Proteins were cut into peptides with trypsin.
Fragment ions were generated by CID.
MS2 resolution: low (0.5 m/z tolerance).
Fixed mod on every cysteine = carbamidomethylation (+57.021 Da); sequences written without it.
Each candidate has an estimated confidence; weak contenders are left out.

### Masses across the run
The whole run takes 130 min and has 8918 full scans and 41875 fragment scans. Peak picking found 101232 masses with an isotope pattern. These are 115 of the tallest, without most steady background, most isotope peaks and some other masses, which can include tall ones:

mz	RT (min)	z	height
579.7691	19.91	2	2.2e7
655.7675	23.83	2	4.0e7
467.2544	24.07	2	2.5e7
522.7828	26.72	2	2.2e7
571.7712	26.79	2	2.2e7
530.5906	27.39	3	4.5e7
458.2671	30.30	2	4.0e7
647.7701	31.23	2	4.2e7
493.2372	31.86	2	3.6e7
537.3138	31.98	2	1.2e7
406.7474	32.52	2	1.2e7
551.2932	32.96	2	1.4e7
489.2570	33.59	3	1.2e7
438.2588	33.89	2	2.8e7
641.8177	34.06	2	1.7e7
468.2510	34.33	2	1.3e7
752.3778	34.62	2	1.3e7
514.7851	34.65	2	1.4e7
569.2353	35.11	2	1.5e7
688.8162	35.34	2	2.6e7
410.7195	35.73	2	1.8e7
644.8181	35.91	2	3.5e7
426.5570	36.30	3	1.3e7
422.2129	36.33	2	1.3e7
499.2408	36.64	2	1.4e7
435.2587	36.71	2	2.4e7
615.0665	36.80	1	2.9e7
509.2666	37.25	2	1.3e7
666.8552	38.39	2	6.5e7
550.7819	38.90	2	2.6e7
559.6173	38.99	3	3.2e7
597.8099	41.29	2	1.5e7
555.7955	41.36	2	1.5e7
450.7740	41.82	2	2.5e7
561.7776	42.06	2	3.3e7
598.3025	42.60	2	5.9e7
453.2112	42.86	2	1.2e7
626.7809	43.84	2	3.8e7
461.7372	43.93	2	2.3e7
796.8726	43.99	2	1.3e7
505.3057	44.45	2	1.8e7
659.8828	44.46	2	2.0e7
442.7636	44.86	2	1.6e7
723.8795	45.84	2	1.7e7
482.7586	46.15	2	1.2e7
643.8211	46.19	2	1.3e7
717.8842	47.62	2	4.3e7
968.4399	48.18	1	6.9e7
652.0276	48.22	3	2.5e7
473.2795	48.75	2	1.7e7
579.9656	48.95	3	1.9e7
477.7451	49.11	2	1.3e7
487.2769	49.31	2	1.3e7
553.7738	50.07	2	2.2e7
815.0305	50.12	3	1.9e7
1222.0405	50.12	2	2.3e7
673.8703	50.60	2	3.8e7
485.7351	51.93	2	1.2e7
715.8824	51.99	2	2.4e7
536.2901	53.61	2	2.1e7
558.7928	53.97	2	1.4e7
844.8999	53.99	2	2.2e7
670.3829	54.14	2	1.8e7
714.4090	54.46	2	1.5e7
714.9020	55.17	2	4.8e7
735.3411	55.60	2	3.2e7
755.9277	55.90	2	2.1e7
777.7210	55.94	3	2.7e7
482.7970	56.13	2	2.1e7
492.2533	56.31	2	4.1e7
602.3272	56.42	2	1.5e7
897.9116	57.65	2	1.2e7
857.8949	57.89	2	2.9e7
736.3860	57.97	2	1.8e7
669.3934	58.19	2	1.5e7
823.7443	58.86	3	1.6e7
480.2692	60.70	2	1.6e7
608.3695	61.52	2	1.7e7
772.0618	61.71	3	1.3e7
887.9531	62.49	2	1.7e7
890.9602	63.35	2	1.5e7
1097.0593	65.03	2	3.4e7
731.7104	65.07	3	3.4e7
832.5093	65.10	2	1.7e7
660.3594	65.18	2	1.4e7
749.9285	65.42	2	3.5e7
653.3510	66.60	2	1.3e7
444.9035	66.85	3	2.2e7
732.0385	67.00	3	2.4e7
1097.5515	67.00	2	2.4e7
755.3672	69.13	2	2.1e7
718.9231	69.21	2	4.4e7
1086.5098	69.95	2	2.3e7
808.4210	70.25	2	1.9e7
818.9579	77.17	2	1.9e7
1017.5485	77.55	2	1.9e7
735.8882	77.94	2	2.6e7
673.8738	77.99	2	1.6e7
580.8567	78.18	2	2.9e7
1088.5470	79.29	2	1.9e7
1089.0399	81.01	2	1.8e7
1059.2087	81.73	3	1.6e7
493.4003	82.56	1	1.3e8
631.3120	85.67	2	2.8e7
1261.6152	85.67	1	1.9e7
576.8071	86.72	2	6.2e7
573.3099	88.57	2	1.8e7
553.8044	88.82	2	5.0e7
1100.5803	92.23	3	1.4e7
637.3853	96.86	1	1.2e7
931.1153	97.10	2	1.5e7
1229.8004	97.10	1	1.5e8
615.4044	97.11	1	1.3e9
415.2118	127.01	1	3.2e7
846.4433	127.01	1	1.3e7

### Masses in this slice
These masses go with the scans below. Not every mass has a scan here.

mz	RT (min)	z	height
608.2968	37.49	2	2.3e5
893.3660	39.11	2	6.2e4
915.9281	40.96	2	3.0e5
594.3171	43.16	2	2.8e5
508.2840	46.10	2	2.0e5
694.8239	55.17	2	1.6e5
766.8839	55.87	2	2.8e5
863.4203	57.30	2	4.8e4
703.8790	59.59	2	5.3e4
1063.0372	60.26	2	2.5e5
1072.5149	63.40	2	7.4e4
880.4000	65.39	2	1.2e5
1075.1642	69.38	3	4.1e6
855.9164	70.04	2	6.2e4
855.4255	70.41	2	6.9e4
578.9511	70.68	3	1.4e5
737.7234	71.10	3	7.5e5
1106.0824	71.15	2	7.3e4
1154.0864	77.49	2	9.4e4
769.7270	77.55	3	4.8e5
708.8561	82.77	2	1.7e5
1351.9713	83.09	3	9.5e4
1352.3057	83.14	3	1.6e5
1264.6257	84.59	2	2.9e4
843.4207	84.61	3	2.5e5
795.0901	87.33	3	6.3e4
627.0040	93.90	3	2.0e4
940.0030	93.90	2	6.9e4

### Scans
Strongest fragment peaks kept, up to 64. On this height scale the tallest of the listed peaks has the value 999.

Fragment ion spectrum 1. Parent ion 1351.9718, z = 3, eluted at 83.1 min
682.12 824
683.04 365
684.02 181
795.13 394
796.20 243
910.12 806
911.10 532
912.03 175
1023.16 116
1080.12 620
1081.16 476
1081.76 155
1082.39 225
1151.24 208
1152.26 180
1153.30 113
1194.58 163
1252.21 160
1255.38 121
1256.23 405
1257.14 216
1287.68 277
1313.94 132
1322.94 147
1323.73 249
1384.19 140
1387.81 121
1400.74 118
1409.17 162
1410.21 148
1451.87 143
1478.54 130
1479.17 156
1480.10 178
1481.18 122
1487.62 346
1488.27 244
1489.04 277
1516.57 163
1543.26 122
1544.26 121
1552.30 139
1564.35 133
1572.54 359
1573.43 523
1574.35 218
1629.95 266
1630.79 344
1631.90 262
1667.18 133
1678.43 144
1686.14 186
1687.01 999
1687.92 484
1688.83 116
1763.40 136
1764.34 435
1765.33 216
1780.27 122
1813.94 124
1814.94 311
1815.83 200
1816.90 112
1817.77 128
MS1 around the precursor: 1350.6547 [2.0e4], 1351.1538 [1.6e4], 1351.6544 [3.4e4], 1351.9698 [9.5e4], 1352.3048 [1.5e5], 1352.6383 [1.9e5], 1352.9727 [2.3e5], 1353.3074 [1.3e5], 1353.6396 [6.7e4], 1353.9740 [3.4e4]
Best hit: VTLITPSGKQ(+0.98)EVECPDDQYILDAAEEAGIDLPYSCR (weak, 55%); VTLITPSGKQEVECPDDQ(+0.98)YILDAAEEAGIDLPYSCR (very weak, 10%); another sequence or form (very weak, 35%)
The peaks do not settle the modification site.
Fragment ions, taking the likeliest candidate: 682.12 = y_5; 795.13 = y_6; 910.12 = y_7; 1023.16 = y_8; 1080.12 = y_9; 1151.24 = y_10; 1256.23 = y_22^2; 1400.74 = y_24^2; 1081.76 = b_19^2; 1194.58 = b_21^2; 1252.21 = b_22^2; 1287.68 = b_23^2; 1322.94 = b_24^2; 1387.81 = b_25^2; 1451.87 = b_26^2; 1487.62 = b_27^2; 1516.57 = b_28^2; 1572.54 = b_29^2; 1629.95 = b_30^2; 1687.01 = b_31^2; 1313.94 = b_24-H2O^2; 1478.54 = b_27-H2O^2; 683.04 = y_5 13C; 796.20 = y_6 13C; 911.10 = y_7 13C; 1081.16 = y_9 13C; 1152.26 = y_10 13C

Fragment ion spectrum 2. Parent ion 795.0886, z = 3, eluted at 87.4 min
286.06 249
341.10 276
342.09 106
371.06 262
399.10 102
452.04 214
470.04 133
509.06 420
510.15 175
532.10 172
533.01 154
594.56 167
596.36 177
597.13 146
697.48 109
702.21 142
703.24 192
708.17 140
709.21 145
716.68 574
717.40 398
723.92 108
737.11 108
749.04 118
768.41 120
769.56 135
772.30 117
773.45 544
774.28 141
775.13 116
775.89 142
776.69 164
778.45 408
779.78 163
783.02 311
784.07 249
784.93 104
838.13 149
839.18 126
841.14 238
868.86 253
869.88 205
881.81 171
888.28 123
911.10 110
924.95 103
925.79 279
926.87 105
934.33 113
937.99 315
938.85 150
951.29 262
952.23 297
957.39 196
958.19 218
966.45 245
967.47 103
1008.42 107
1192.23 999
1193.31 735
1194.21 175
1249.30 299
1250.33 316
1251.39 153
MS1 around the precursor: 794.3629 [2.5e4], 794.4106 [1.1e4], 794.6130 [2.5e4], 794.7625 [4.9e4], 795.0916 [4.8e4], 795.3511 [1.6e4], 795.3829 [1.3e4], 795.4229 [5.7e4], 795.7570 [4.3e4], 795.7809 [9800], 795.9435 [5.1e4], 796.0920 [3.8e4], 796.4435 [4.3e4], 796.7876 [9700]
Best hit: EINLPTGLLPLQDIEEVGYNR (strong, 90%)
Fragment ions: 452.04 = y_3; 509.06 = y_4; 737.11 = y_6; 716.68 = y_12^2; 773.45 = y_13^2; 470.04 = b_4; 838.13 = b_8; 951.29 = b_9; 888.28 = b_16^2; 937.99 = b_17^2; 966.45 = b_18^2; 934.33 = b_9-NH3; 957.39 = y_17^2 or b_18-H2O^2; 510.15 = y_4 13C

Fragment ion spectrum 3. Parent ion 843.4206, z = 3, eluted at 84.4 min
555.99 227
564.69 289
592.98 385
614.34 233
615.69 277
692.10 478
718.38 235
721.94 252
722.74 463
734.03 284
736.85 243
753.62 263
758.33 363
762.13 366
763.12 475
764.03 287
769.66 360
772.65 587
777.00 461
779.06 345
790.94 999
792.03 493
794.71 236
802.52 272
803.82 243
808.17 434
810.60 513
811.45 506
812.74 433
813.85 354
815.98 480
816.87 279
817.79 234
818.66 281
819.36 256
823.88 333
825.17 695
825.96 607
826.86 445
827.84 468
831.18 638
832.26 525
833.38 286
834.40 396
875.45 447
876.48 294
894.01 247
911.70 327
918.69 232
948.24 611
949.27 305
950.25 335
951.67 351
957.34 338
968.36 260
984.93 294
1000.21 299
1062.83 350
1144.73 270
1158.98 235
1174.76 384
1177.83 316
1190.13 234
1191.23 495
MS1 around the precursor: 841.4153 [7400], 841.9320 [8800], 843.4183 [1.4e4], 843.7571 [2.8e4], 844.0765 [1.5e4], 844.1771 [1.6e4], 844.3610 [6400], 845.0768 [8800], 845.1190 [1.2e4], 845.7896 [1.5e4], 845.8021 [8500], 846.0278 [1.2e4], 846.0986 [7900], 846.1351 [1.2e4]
Best hit: FGNIEMSPSAGVLNYGQGLFEGLK (strong, 90%)
Fragment ions: 592.98 = y_5; 763.12 = y_7; 948.24 = y_9; 875.45 = y_17^2; 918.69 = y_18^2; 692.10 = b_6; 779.06 = b_7; 1190.13 = b_12; 790.94 = b_15^2; 819.36 = b_16^2; 911.70 = b_18^2; 968.36 = b_19^2; 1191.23 = y_23^2 or b_23^2; 764.03 = y_7 13C; 949.27 = y_9 13C

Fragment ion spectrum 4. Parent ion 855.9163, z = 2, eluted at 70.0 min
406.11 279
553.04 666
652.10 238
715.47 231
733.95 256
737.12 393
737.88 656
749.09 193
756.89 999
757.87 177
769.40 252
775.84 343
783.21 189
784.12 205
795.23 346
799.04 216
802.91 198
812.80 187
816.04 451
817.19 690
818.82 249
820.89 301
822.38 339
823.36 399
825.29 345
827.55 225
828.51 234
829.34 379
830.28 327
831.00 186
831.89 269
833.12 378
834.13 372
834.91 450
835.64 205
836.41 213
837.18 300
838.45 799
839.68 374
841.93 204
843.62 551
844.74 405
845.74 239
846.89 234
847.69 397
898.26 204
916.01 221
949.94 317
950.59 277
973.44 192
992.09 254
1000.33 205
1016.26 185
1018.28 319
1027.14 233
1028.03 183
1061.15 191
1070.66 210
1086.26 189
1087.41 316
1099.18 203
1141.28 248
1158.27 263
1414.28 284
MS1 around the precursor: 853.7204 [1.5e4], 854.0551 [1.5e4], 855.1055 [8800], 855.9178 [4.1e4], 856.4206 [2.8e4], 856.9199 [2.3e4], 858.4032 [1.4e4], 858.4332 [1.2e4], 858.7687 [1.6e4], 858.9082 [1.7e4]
Best hit: VVVGDTLEDMVFN(+0.98)SGK (moderate, 70%); another sequence or form (very weak, 30%)
Fragment ions: 406.11 = y_4; 553.04 = y_5; 652.10 = y_6; 783.21 = y_7; 898.26 = y_8; 756.89 = y_14^2

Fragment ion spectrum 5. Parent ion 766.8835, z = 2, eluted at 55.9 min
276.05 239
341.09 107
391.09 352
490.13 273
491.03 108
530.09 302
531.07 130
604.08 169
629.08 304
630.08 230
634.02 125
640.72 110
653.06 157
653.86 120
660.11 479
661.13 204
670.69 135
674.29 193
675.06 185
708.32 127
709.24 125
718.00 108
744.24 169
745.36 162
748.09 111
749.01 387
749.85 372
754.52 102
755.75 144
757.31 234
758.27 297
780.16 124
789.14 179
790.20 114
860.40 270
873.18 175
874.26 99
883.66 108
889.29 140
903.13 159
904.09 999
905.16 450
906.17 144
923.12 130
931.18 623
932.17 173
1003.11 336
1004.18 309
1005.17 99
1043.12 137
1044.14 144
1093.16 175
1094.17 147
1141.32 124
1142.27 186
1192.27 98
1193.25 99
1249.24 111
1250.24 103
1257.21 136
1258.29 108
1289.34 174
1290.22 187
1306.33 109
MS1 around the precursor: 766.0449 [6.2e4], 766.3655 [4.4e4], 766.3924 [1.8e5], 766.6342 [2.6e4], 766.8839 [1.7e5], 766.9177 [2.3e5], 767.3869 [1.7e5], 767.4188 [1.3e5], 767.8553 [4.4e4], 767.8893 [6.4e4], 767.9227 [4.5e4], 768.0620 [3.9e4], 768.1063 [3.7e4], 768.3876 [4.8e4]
Best hit: IAVDMVN(+0.98)EGIVDTR (very strong, 98%)
Fragment ions: 276.05 = y_2; 391.09 = y_3; 490.13 = y_4; 660.11 = y_6; 789.14 = y_7; 904.09 = y_8; 1003.11 = y_9; 1249.24 = y_11; 530.09 = b_5; 629.08 = b_6; 744.24 = b_7; 873.18 = b_8; 1043.12 = b_10; 1142.27 = b_11; 1257.21 = b_12; 491.03 = y_4 13C; 531.07 = b_5 13C; 661.13 = y_6 13C; 790.20 = y_7 13C; 874.26 = b_8 13C; 905.16 = y_8 13C; 1250.24 = y_11 13C; 1258.29 = b_12 13C

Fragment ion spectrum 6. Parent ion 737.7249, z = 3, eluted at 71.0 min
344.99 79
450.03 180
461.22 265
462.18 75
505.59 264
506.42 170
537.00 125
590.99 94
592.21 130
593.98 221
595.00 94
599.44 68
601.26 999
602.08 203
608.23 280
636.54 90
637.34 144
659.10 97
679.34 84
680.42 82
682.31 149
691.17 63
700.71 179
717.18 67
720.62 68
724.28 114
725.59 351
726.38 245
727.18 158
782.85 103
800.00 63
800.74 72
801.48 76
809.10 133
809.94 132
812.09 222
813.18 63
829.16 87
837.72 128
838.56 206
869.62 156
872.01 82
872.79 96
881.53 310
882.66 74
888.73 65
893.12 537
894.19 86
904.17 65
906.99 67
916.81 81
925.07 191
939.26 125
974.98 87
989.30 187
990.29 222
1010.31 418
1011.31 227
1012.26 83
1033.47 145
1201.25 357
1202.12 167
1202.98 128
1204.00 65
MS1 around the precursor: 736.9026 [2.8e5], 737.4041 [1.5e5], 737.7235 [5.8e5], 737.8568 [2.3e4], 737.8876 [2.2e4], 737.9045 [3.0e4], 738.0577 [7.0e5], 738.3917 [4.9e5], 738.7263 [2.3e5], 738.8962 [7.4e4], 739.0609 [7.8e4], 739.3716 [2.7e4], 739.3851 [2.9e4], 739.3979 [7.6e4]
Best hit: KGELALLTIAPEYAFGSSESK (very strong, 99%)
Fragment ions: 450.03 = y_4; 537.00 = y_5; 593.98 = y_6; 812.09 = y_8; 1201.25 = y_11; 601.26 = y_11^2; 636.54 = y_12^2; 939.26 = b_9; 1010.31 = b_10; 505.59 = b_10^2; 837.72 = b_16^2; 881.53 = b_17^2; 925.07 = b_18^2; 989.30 = b_19^2; 344.99 = y_3-H2O; 691.17 = b_13-H2O^2; 809.10 = b_15^2 or b_8-NH3; 595.00 = y_6 13C; 813.18 = y_8 13C; 1011.31 = b_10 13C; 1202.12 = y_11 13C

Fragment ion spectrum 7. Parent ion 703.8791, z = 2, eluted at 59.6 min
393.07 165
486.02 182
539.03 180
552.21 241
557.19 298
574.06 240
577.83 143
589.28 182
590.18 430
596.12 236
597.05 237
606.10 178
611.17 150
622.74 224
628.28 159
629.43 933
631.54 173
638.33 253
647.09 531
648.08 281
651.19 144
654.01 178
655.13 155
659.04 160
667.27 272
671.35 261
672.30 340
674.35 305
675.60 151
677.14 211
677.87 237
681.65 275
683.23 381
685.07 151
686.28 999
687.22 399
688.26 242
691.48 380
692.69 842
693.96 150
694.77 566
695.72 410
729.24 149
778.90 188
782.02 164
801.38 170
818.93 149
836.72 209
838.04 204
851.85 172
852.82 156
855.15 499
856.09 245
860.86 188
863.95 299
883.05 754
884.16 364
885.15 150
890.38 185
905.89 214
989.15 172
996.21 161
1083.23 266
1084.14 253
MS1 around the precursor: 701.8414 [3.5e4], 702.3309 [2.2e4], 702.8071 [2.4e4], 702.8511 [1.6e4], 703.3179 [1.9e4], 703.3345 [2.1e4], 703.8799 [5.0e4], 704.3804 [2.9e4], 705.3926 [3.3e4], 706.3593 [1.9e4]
Best hit: LPISITDDYTIR (very strong, 99%)
Fragment ions: 552.21 = y_4; 667.27 = y_5; 782.02 = y_6; 883.05 = y_7; 996.21 = y_8; 1083.23 = y_9; 647.09 = y_11^2; 855.15 = b_8; 393.07 = b_4-H2O; 694.77 = precursor-H2O^2; 856.09 = b_8 13C; 884.16 = y_7 13C

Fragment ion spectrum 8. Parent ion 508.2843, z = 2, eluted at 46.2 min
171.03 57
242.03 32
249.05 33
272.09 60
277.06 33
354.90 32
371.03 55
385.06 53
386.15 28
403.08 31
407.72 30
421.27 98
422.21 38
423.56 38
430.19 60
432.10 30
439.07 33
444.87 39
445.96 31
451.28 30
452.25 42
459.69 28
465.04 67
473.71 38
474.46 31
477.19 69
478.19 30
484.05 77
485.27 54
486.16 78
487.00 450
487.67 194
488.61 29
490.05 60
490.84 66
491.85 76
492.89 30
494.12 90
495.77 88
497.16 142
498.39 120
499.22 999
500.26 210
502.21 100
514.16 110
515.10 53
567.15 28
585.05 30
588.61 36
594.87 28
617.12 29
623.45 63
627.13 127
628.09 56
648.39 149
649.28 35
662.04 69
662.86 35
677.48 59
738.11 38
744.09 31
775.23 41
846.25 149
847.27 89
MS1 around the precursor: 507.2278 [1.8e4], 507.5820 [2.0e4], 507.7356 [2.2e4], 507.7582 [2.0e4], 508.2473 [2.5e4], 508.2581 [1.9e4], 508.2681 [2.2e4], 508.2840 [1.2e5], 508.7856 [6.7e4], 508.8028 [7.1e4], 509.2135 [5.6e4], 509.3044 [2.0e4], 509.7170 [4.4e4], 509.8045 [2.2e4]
Best hit: VGTMIEIPR (moderate, 65%); another sequence or form (very weak, 35%)
Fragment ions: 272.09 = y_2; 385.06 = y_3; 514.16 = y_4; 627.13 = y_5; 502.21 = b_5; 497.16 = y_4-NH3; 421.27 = y_7-H2O^2; 371.03 = b_4-H2O; 499.22 = precursor-H2O^2; 628.09 = y_5 13C

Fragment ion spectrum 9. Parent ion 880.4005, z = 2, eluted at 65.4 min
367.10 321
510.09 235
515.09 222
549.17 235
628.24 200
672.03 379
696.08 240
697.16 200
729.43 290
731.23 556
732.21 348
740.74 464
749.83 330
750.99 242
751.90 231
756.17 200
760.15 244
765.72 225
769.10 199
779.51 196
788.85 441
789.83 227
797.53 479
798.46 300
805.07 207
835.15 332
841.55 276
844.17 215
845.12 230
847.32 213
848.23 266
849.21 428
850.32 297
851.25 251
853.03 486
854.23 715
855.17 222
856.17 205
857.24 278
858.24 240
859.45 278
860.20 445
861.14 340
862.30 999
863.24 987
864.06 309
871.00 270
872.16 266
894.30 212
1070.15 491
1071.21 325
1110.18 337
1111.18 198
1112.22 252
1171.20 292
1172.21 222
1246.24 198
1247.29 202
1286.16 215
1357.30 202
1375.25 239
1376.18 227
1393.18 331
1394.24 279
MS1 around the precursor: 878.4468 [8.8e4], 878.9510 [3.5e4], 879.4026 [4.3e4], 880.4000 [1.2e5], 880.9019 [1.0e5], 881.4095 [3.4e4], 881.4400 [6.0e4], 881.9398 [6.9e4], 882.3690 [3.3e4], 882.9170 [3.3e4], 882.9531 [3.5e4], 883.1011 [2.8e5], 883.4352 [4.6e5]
Best hit: ETGWDTPIHVDAASGGF (very strong, 99%)
Fragment ions: 367.10 = y_4; 860.20 = y_9; 1070.15 = y_11; 1171.20 = y_12; 1286.16 = y_13; 1393.18 = b_13; 740.74 = b_14^2; 797.53 = b_16^2; 672.03 = b_6-H2O; 1375.25 = b_13-H2O; 769.10 = b_7-H2O or b_15^2; 871.00 = precursor-H2O^2; 1071.21 = y_11 13C; 1172.21 = y_12 13C; 1376.18 = b_13-H2O 13C; 1394.24 = b_13 13C

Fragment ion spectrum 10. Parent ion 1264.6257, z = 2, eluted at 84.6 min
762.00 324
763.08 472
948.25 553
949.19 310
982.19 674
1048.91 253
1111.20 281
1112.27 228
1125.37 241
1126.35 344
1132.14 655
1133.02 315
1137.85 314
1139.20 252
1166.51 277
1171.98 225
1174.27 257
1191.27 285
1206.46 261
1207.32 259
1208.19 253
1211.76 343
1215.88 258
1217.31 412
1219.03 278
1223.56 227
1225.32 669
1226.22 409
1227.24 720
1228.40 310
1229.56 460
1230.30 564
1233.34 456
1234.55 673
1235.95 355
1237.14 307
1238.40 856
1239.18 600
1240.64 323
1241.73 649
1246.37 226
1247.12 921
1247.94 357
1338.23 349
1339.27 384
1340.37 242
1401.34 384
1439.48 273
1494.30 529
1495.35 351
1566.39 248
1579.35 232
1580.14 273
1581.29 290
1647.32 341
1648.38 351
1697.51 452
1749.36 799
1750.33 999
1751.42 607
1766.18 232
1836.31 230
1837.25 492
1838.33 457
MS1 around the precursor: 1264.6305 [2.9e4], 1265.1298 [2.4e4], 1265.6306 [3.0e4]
Best hit: FGNIEMSPSAGVLNYGQGLFEGLK (strong, 90%)
Fragment ions: 763.08 = y_7; 948.25 = y_9; 1111.20 = y_10; 1225.32 = y_11; 1338.23 = y_12; 1494.30 = y_14; 1048.91 = y_20^2; 762.00 = b_7-NH3; 949.19 = y_9 13C; 1112.27 = y_10 13C; 1226.22 = y_11 13C; 1495.35 = y_14 13C

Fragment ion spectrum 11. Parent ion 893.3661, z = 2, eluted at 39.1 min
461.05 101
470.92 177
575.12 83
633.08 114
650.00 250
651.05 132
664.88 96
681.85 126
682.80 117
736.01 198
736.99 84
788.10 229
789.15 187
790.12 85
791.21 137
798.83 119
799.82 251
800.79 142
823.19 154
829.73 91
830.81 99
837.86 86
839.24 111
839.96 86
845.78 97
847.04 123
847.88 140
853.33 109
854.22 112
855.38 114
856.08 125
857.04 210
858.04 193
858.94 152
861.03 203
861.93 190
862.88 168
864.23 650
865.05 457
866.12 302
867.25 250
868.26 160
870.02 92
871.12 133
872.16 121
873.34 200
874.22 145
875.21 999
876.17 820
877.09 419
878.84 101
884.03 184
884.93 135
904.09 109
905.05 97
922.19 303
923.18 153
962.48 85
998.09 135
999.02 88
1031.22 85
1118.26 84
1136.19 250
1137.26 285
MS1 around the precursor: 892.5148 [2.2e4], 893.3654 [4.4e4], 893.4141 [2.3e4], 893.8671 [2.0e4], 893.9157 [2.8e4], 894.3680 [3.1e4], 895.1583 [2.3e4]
Best hit: EPYSTSASVDVDCNANG (weak, 45%); another sequence or form (weak, 55%)
Fragment ions: 650.00 = y_6; 864.23 = y_8; 736.01 = b_7; 823.19 = b_8; 922.19 = b_9; 1136.19 = b_11; 1118.26 = b_11-H2O; 651.05 = y_6 13C; 736.99 = b_7 13C; 865.05 = y_8 13C; 923.18 = b_9 13C

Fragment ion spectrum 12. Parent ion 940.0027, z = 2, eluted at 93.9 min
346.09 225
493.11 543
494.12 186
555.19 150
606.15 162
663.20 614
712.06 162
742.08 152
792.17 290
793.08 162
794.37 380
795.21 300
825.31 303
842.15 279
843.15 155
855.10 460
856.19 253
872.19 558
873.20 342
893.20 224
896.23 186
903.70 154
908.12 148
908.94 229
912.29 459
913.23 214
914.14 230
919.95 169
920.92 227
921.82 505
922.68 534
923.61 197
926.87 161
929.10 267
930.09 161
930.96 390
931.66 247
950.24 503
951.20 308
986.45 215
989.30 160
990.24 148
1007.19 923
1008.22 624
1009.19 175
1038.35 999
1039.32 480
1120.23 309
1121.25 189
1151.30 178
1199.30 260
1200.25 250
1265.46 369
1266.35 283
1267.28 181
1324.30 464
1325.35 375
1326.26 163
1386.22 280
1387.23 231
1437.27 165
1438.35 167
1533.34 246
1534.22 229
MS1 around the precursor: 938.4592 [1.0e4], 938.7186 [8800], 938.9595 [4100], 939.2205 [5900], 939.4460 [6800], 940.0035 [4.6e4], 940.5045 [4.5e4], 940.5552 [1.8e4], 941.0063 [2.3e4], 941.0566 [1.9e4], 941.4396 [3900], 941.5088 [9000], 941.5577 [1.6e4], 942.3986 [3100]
Best hit: DNVLLGFLGGTEGLFAQK (very strong, 99%)
Fragment ions: 346.09 = y_3; 493.11 = y_4; 606.15 = y_5; 663.20 = y_6; 792.17 = y_7; 893.20 = y_8; 950.24 = y_9; 1007.19 = y_10; 1120.23 = y_11; 1324.30 = y_13; 825.31 = y_16^2; 555.19 = b_5; 872.19 = b_8; 929.10 = b_9; 986.45 = b_10; 989.30 = y_10-H2O; 742.08 = b_7-NH3; 855.10 = b_8-NH3; 1199.30 = b_12-NH3; 930.96 = precursor-H2O^2; 494.12 = y_4 13C; 793.08 = y_7 13C; 856.19 = b_8-NH3 13C; 873.20 = b_8 13C; 930.09 = b_9 13C; 951.20 = y_9 13C; 1008.22 = y_10 13C; 1121.25 = y_11 13C; 1325.35 = y_13 13C

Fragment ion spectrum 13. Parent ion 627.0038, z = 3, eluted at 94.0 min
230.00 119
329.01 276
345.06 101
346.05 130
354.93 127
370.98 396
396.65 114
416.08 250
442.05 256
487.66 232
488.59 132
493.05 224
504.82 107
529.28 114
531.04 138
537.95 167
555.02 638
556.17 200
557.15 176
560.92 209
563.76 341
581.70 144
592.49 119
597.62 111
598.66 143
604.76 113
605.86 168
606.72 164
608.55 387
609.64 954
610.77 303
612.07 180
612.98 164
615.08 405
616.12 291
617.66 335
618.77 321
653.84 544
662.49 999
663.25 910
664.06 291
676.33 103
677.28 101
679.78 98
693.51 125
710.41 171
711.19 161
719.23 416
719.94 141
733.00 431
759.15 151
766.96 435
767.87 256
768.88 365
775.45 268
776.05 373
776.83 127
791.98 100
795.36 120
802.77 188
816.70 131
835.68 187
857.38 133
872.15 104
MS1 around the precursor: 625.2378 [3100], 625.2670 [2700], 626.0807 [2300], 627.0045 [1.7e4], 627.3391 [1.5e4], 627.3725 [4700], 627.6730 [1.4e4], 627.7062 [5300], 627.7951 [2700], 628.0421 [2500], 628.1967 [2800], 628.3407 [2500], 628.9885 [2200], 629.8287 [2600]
The same neutral mass as scan 12, at another charge and at about the same time. Recurring here: that scan's b_5, y_3 and y_4.
Best hit: DNVLLGFLGGTEGLFAQK (very strong, 99%)
Fragment ions: 346.05 = y_3; 493.05 = y_4; 560.92 = y_11^2; 662.49 = y_13^2; 719.23 = y_14^2; 776.05 = y_15^2; 230.00 = b_2; 329.01 = b_3; 442.05 = b_4; 555.02 = b_5; 612.07 = b_6; 759.15 = b_7; 608.55 = b_12^2; 802.77 = b_16^2; 556.17 = b_5 13C

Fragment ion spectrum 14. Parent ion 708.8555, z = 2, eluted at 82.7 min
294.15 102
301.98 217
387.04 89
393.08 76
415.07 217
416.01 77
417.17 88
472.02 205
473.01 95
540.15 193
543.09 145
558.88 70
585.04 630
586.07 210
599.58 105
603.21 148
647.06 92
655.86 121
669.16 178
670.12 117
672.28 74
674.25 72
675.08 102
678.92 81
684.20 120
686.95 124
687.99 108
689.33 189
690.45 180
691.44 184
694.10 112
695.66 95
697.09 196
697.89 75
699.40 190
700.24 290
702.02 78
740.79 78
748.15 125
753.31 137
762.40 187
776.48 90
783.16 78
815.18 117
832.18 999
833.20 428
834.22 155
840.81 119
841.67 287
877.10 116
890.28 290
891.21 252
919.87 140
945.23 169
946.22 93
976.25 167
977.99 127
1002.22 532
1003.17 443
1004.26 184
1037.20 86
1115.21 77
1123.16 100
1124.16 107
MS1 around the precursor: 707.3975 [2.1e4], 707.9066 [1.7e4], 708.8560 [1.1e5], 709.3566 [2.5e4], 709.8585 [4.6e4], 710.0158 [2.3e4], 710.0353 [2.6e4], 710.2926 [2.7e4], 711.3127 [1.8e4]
Best hit: DADLGIYEFVFK (very strong, 99%)
Fragment ions: 294.15 = y_2; 393.08 = y_3; 540.15 = y_4; 669.16 = y_5; 832.18 = y_6; 945.23 = y_7; 1002.22 = y_8; 1115.21 = y_9; 301.98 = b_3; 415.07 = b_4; 472.02 = b_5; 585.04 = b_6; 748.15 = b_7; 877.10 = b_8; 1123.16 = b_10; 815.18 = y_6-NH3; 387.04 = a_4; 416.01 = b_4 13C; 586.07 = b_6 13C; 833.20 = y_6 13C; 946.22 = y_7 13C

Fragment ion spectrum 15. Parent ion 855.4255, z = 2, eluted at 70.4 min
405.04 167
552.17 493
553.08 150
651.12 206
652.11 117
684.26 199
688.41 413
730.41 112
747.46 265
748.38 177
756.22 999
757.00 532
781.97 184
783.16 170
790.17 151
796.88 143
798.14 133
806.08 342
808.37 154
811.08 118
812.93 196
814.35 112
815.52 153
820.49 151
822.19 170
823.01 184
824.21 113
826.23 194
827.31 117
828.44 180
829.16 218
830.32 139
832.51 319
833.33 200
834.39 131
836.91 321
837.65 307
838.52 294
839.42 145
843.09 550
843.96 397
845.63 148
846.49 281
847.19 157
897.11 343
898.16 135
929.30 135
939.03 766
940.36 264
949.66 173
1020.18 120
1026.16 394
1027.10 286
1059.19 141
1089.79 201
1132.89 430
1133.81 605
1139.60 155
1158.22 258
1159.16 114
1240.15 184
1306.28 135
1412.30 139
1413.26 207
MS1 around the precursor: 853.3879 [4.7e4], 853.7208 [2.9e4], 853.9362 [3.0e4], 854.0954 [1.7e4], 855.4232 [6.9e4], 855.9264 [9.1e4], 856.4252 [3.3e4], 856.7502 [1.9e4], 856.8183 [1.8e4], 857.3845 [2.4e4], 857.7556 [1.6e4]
Best hit: VVVGDTLEDMVFNSGK (very strong, 99%)
Fragment ions: 405.04 = y_4; 552.17 = y_5; 651.12 = y_6; 781.97 = y_7; 897.11 = y_8; 1026.16 = y_9; 1240.15 = y_11; 1412.30 = y_13; 756.22 = y_14^2; 806.08 = y_15^2; 684.26 = b_7; 1059.19 = b_10; 1158.22 = b_11; 846.49 = precursor-H2O^2; 898.16 = y_8 13C; 1027.10 = y_9 13C; 1159.16 = b_11 13C

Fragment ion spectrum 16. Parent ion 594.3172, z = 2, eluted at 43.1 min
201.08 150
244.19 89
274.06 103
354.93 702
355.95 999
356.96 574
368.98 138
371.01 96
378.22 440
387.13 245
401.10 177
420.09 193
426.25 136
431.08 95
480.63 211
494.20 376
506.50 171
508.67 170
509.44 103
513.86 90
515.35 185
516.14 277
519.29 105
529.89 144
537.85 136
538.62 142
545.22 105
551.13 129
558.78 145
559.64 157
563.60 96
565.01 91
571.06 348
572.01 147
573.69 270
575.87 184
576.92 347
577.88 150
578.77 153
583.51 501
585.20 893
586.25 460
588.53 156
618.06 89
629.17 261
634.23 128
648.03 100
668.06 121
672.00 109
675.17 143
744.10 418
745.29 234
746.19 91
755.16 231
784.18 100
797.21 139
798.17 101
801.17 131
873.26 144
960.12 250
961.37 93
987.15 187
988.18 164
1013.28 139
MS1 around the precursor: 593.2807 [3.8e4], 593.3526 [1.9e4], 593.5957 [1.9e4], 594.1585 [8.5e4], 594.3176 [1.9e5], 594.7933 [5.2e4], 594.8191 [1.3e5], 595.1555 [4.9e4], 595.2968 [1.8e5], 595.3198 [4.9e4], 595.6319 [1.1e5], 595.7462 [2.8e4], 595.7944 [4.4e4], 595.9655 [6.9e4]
Best hit: LSNEDLEIVR (very strong, 99%)
Fragment ions: 274.06 = y_2; 387.13 = y_3; 516.14 = y_4; 629.17 = y_5; 744.10 = y_6; 873.26 = y_7; 494.20 = y_8^2; 201.08 = b_2; 801.17 = b_7; 1013.28 = b_9; 784.18 = b_7-NH3; 585.20 = precursor-H2O^2; 745.29 = y_6 13C

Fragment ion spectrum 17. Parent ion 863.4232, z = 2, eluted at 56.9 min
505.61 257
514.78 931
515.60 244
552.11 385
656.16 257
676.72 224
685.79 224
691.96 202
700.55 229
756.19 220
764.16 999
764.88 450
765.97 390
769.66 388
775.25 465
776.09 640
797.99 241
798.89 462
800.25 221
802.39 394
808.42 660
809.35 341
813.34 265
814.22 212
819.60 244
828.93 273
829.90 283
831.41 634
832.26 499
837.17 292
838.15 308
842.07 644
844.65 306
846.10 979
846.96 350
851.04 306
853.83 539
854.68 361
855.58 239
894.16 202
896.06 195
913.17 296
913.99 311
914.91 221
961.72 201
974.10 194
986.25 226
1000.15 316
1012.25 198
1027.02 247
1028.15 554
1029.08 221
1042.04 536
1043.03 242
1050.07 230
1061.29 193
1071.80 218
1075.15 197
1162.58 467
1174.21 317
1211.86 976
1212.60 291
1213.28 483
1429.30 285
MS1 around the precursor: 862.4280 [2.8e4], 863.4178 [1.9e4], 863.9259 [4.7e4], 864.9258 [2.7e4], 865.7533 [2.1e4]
Against scan 15, the neutral mass is about 16.00 Da heavier. Recurring here: scan 15's y_5. Moved by the same mass: scan 15's b_10 to 1075.15, b_11 to 1174.21, y_7 to 797.99, y_8 to 913.17, y_9 to 1042.04.
Best hit: VVVGDTLEDM(+15.99)VFNSGK (strong, 90%)
Fragment ions: 552.11 = y_5; 797.99 = y_7; 913.17 = y_8; 1042.04 = y_9; 764.16 = y_14^2; 813.34 = b_8; 1075.15 = b_10; 1174.21 = b_11; 896.06 = y_8-NH3; 656.16 = a_7; 1043.03 = y_9 13C

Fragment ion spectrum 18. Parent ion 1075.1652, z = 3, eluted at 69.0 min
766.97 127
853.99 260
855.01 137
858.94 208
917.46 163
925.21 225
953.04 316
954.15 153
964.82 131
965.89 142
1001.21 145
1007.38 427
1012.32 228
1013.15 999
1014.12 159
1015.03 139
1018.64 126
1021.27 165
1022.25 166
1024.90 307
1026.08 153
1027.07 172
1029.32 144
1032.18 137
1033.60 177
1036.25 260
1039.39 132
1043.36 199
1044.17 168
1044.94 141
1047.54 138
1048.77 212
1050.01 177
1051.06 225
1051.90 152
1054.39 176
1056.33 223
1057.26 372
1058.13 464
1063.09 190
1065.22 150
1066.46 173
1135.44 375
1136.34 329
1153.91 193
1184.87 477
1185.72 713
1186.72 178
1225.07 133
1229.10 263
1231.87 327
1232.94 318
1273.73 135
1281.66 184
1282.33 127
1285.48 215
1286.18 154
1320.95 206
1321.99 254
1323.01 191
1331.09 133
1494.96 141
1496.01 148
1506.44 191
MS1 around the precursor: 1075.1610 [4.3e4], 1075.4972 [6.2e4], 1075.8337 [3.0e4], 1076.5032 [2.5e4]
Best hit: unassigned

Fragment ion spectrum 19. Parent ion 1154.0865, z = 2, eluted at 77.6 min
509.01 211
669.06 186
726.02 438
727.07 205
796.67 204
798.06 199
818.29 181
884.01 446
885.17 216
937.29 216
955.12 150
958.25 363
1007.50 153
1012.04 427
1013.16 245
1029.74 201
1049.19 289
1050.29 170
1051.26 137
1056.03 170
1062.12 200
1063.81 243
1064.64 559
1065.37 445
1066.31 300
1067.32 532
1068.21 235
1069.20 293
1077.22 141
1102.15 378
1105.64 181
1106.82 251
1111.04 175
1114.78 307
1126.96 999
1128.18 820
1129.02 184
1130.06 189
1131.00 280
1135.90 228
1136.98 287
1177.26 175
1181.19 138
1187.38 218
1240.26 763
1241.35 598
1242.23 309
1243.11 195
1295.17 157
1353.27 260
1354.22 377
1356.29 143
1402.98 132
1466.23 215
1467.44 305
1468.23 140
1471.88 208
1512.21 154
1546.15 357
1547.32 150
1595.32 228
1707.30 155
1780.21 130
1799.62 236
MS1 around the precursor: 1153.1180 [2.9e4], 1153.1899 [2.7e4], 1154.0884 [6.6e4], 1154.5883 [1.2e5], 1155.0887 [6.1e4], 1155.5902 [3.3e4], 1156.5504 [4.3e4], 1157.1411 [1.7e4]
Best hit: LAEGGTAIQLILDQSAGCGFASK (strong, 90%)
Fragment ions: 509.01 = y_5; 669.06 = y_6; 726.02 = y_7; 884.01 = y_9; 1012.04 = y_10; 1240.26 = y_12; 1353.27 = y_13; 798.06 = y_15^2; 1067.32 = b_11; 937.29 = b_10-NH3; 727.07 = y_7 13C; 885.17 = y_9 13C; 1013.16 = y_10 13C; 1068.21 = b_11 13C; 1241.35 = y_12 13C

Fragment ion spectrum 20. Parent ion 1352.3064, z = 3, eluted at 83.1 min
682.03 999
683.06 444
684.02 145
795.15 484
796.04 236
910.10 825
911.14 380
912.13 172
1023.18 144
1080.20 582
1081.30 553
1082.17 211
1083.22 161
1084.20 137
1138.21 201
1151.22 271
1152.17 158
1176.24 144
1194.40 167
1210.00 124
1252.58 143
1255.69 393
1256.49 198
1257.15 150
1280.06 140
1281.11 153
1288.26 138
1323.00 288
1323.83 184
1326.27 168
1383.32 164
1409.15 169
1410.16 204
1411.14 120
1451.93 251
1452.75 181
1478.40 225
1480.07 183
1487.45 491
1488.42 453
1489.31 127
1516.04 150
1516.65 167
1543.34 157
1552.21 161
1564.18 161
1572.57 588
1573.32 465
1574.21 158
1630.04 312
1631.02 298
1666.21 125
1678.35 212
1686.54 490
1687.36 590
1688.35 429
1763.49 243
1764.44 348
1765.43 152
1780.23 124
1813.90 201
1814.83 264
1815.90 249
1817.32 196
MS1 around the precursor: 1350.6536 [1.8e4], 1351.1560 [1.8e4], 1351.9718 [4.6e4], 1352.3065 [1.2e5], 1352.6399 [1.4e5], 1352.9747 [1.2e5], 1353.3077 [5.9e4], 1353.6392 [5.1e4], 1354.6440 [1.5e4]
Best hit: VTLITPSGKQ(+0.98)EVECPDDQYILDAAEEAGIDLPYSCR with an M+1 precursor (weak, 50%); VTLITPSGKQEVECPDDQ(+0.98)YILDAAEEAGIDLPYSCR with an M+1 precursor (very weak, 30%); VTLITPSGKQEVECPDDQYILDAAEEAGIDLPYSCR with an M+2 precursor (very weak, 10%)
Either deamidation, or the instrument picked a heavier isotope.
Fragment ions, taking the likeliest candidate: 682.03 = y_5; 795.15 = y_6; 910.10 = y_7; 1023.18 = y_8; 1080.20 = y_9; 1151.22 = y_10; 1409.15 = y_12; 1255.69 = y_22^2; 1763.49 = y_31^2; 1176.24 = y_31^3; 1813.90 = y_32^2; 1210.00 = y_32^3; 1383.32 = b_13; 1543.34 = b_14; 1194.40 = b_21^2; 1323.00 = b_24^2; 1451.93 = b_26^2; 1487.45 = b_27^2; 1516.04 = b_28^2; 1572.57 = b_29^2; 1630.04 = b_30^2; 1686.54 = b_31^2; 1478.40 = b_27-H2O^2; 683.06 = y_5 13C; 796.04 = y_6 13C; 911.14 = y_7 13C; 1152.17 = y_10 13C

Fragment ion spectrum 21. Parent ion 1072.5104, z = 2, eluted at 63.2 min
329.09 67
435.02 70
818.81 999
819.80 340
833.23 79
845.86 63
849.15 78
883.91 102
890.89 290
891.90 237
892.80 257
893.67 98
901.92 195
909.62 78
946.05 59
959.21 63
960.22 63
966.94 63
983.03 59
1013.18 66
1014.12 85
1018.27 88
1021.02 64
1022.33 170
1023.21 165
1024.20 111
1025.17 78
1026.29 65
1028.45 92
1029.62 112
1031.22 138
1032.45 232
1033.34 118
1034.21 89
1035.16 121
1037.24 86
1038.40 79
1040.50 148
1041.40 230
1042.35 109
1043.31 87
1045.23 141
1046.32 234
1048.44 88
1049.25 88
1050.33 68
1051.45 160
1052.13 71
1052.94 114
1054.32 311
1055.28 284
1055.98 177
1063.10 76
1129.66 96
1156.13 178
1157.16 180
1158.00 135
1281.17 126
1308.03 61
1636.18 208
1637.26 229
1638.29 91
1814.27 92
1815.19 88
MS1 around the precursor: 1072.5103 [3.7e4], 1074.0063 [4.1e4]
Best hit: LFVFPPQSSSGFGSSSSDPGR with an M+1 precursor (weak, 50%); another sequence or form (weak, 50%)
Fragment ions: 329.09 = y_3; 849.15 = y_9; 818.81 = y_17^2; 1129.66 = b_11-H2O; 1063.10 = precursor-H2O^2

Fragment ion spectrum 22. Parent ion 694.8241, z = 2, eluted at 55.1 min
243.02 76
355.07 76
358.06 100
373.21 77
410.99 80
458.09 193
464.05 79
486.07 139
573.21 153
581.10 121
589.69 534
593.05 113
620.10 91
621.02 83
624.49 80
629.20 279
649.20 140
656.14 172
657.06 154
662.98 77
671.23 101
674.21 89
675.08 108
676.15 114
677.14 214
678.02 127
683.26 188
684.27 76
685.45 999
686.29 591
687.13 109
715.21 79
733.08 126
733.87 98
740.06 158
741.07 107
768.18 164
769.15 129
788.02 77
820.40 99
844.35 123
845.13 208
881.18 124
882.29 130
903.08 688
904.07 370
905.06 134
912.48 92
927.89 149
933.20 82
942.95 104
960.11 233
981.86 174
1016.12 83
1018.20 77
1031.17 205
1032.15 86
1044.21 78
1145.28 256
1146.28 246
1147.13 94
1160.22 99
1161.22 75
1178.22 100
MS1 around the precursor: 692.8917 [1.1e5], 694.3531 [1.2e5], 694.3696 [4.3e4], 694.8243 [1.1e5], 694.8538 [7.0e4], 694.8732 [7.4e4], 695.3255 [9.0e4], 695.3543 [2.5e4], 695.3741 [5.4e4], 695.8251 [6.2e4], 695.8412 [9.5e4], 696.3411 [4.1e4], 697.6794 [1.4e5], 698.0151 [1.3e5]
Best hit: LGDSIYFEEMGK (strong, 90%)
Fragment ions: 464.05 = y_4; 593.05 = y_5; 740.06 = y_6; 903.08 = y_7; 1016.12 = y_8; 373.21 = b_4; 486.07 = b_5; 649.20 = b_6; 355.07 = b_4-H2O; 458.09 = a_5; 685.45 = precursor-H2O^2; 904.07 = y_7 13C

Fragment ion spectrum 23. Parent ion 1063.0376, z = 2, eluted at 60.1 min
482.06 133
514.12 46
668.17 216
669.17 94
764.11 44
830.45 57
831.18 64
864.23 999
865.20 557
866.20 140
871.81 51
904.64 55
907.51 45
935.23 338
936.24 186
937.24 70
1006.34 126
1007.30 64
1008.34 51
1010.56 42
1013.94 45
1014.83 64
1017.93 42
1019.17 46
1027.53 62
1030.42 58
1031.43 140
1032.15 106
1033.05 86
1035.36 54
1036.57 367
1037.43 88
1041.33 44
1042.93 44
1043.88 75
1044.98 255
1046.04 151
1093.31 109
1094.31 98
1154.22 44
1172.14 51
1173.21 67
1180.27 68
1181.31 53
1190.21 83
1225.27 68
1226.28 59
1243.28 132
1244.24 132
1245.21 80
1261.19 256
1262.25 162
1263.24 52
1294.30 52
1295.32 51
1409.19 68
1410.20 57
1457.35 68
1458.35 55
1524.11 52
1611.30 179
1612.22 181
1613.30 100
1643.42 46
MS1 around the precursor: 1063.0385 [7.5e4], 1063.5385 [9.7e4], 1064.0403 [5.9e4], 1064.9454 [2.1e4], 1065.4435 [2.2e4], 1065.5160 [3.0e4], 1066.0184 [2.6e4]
Best hit: LSSLISDDNSSAAPVSVTSFK (strong, 90%)
Fragment ions: 482.06 = y_4; 668.17 = y_6; 864.23 = y_8; 935.23 = y_9; 1006.34 = y_10; 1093.31 = y_11; 1180.27 = y_12; 1294.30 = y_13; 514.12 = b_5; 831.18 = b_8; 1032.15 = b_10; 1190.21 = b_12; 1457.35 = b_15; 1643.42 = b_17; 1173.21 = b_12-NH3; 1243.28 = b_13-H2O; 1244.24 = b_13-NH3; 669.17 = y_6 13C; 865.20 = y_8 13C; 936.24 = y_9 13C; 1007.30 = y_10 13C; 1033.05 = b_10 13C; 1181.31 = y_12 13C; 1245.21 = b_13-NH3 13C; 1295.32 = y_13 13C; 1458.35 = b_15 13C

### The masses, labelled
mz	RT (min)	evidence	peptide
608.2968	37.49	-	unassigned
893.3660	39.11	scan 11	EPYSTSASVDVDCNANG (only a guess)
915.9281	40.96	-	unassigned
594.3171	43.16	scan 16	LSNEDLEIVR
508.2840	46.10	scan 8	VGTMIEIPR (uncertain)
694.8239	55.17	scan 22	LGDSIYFEEMGK
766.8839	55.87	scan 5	IAVDMVN(+0.98)EGIVDTR
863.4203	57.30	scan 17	VVVGDTLEDM(+15.99)VFNSGK
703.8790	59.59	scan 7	LPISITDDYTIR
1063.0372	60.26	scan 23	LSSLISDDNSSAAPVSVTSFK
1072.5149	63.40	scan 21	LFVFPPQSSSGFGSSSSDPGR with an M+1 precursor (uncertain)
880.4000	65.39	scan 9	ETGWDTPIHVDAASGGF
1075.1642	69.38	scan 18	unassigned
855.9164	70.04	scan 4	VVVGDTLEDMVFN(+0.98)SGK (uncertain)
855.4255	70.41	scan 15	VVVGDTLEDMVFNSGK
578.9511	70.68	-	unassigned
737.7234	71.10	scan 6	KGELALLTIAPEYAFGSSESK
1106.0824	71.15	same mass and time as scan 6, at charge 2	KGELALLTIAPEYAFGSSESK
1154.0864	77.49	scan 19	LAEGGTAIQLILDQSAGCGFASK
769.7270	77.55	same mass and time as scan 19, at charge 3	LAEGGTAIQLILDQSAGCGFASK
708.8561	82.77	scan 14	DADLGIYEFVFK
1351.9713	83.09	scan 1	VTLITPSGKQ(+0.98)EVECPDDQYILDAAEEAGIDLPYSCR (uncertain)
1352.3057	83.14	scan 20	VTLITPSGKQ(+0.98)EVECPDDQYILDAAEEAGIDLPYSCR with an M+1 precursor (uncertain)
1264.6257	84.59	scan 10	FGNIEMSPSAGVLNYGQGLFEGLK
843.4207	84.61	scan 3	FGNIEMSPSAGVLNYGQGLFEGLK
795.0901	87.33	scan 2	EINLPTGLLPLQDIEEVGYNR
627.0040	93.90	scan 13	DNVLLGFLGGTEGLFAQK
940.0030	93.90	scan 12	DNVLLGFLGGTEGLFAQK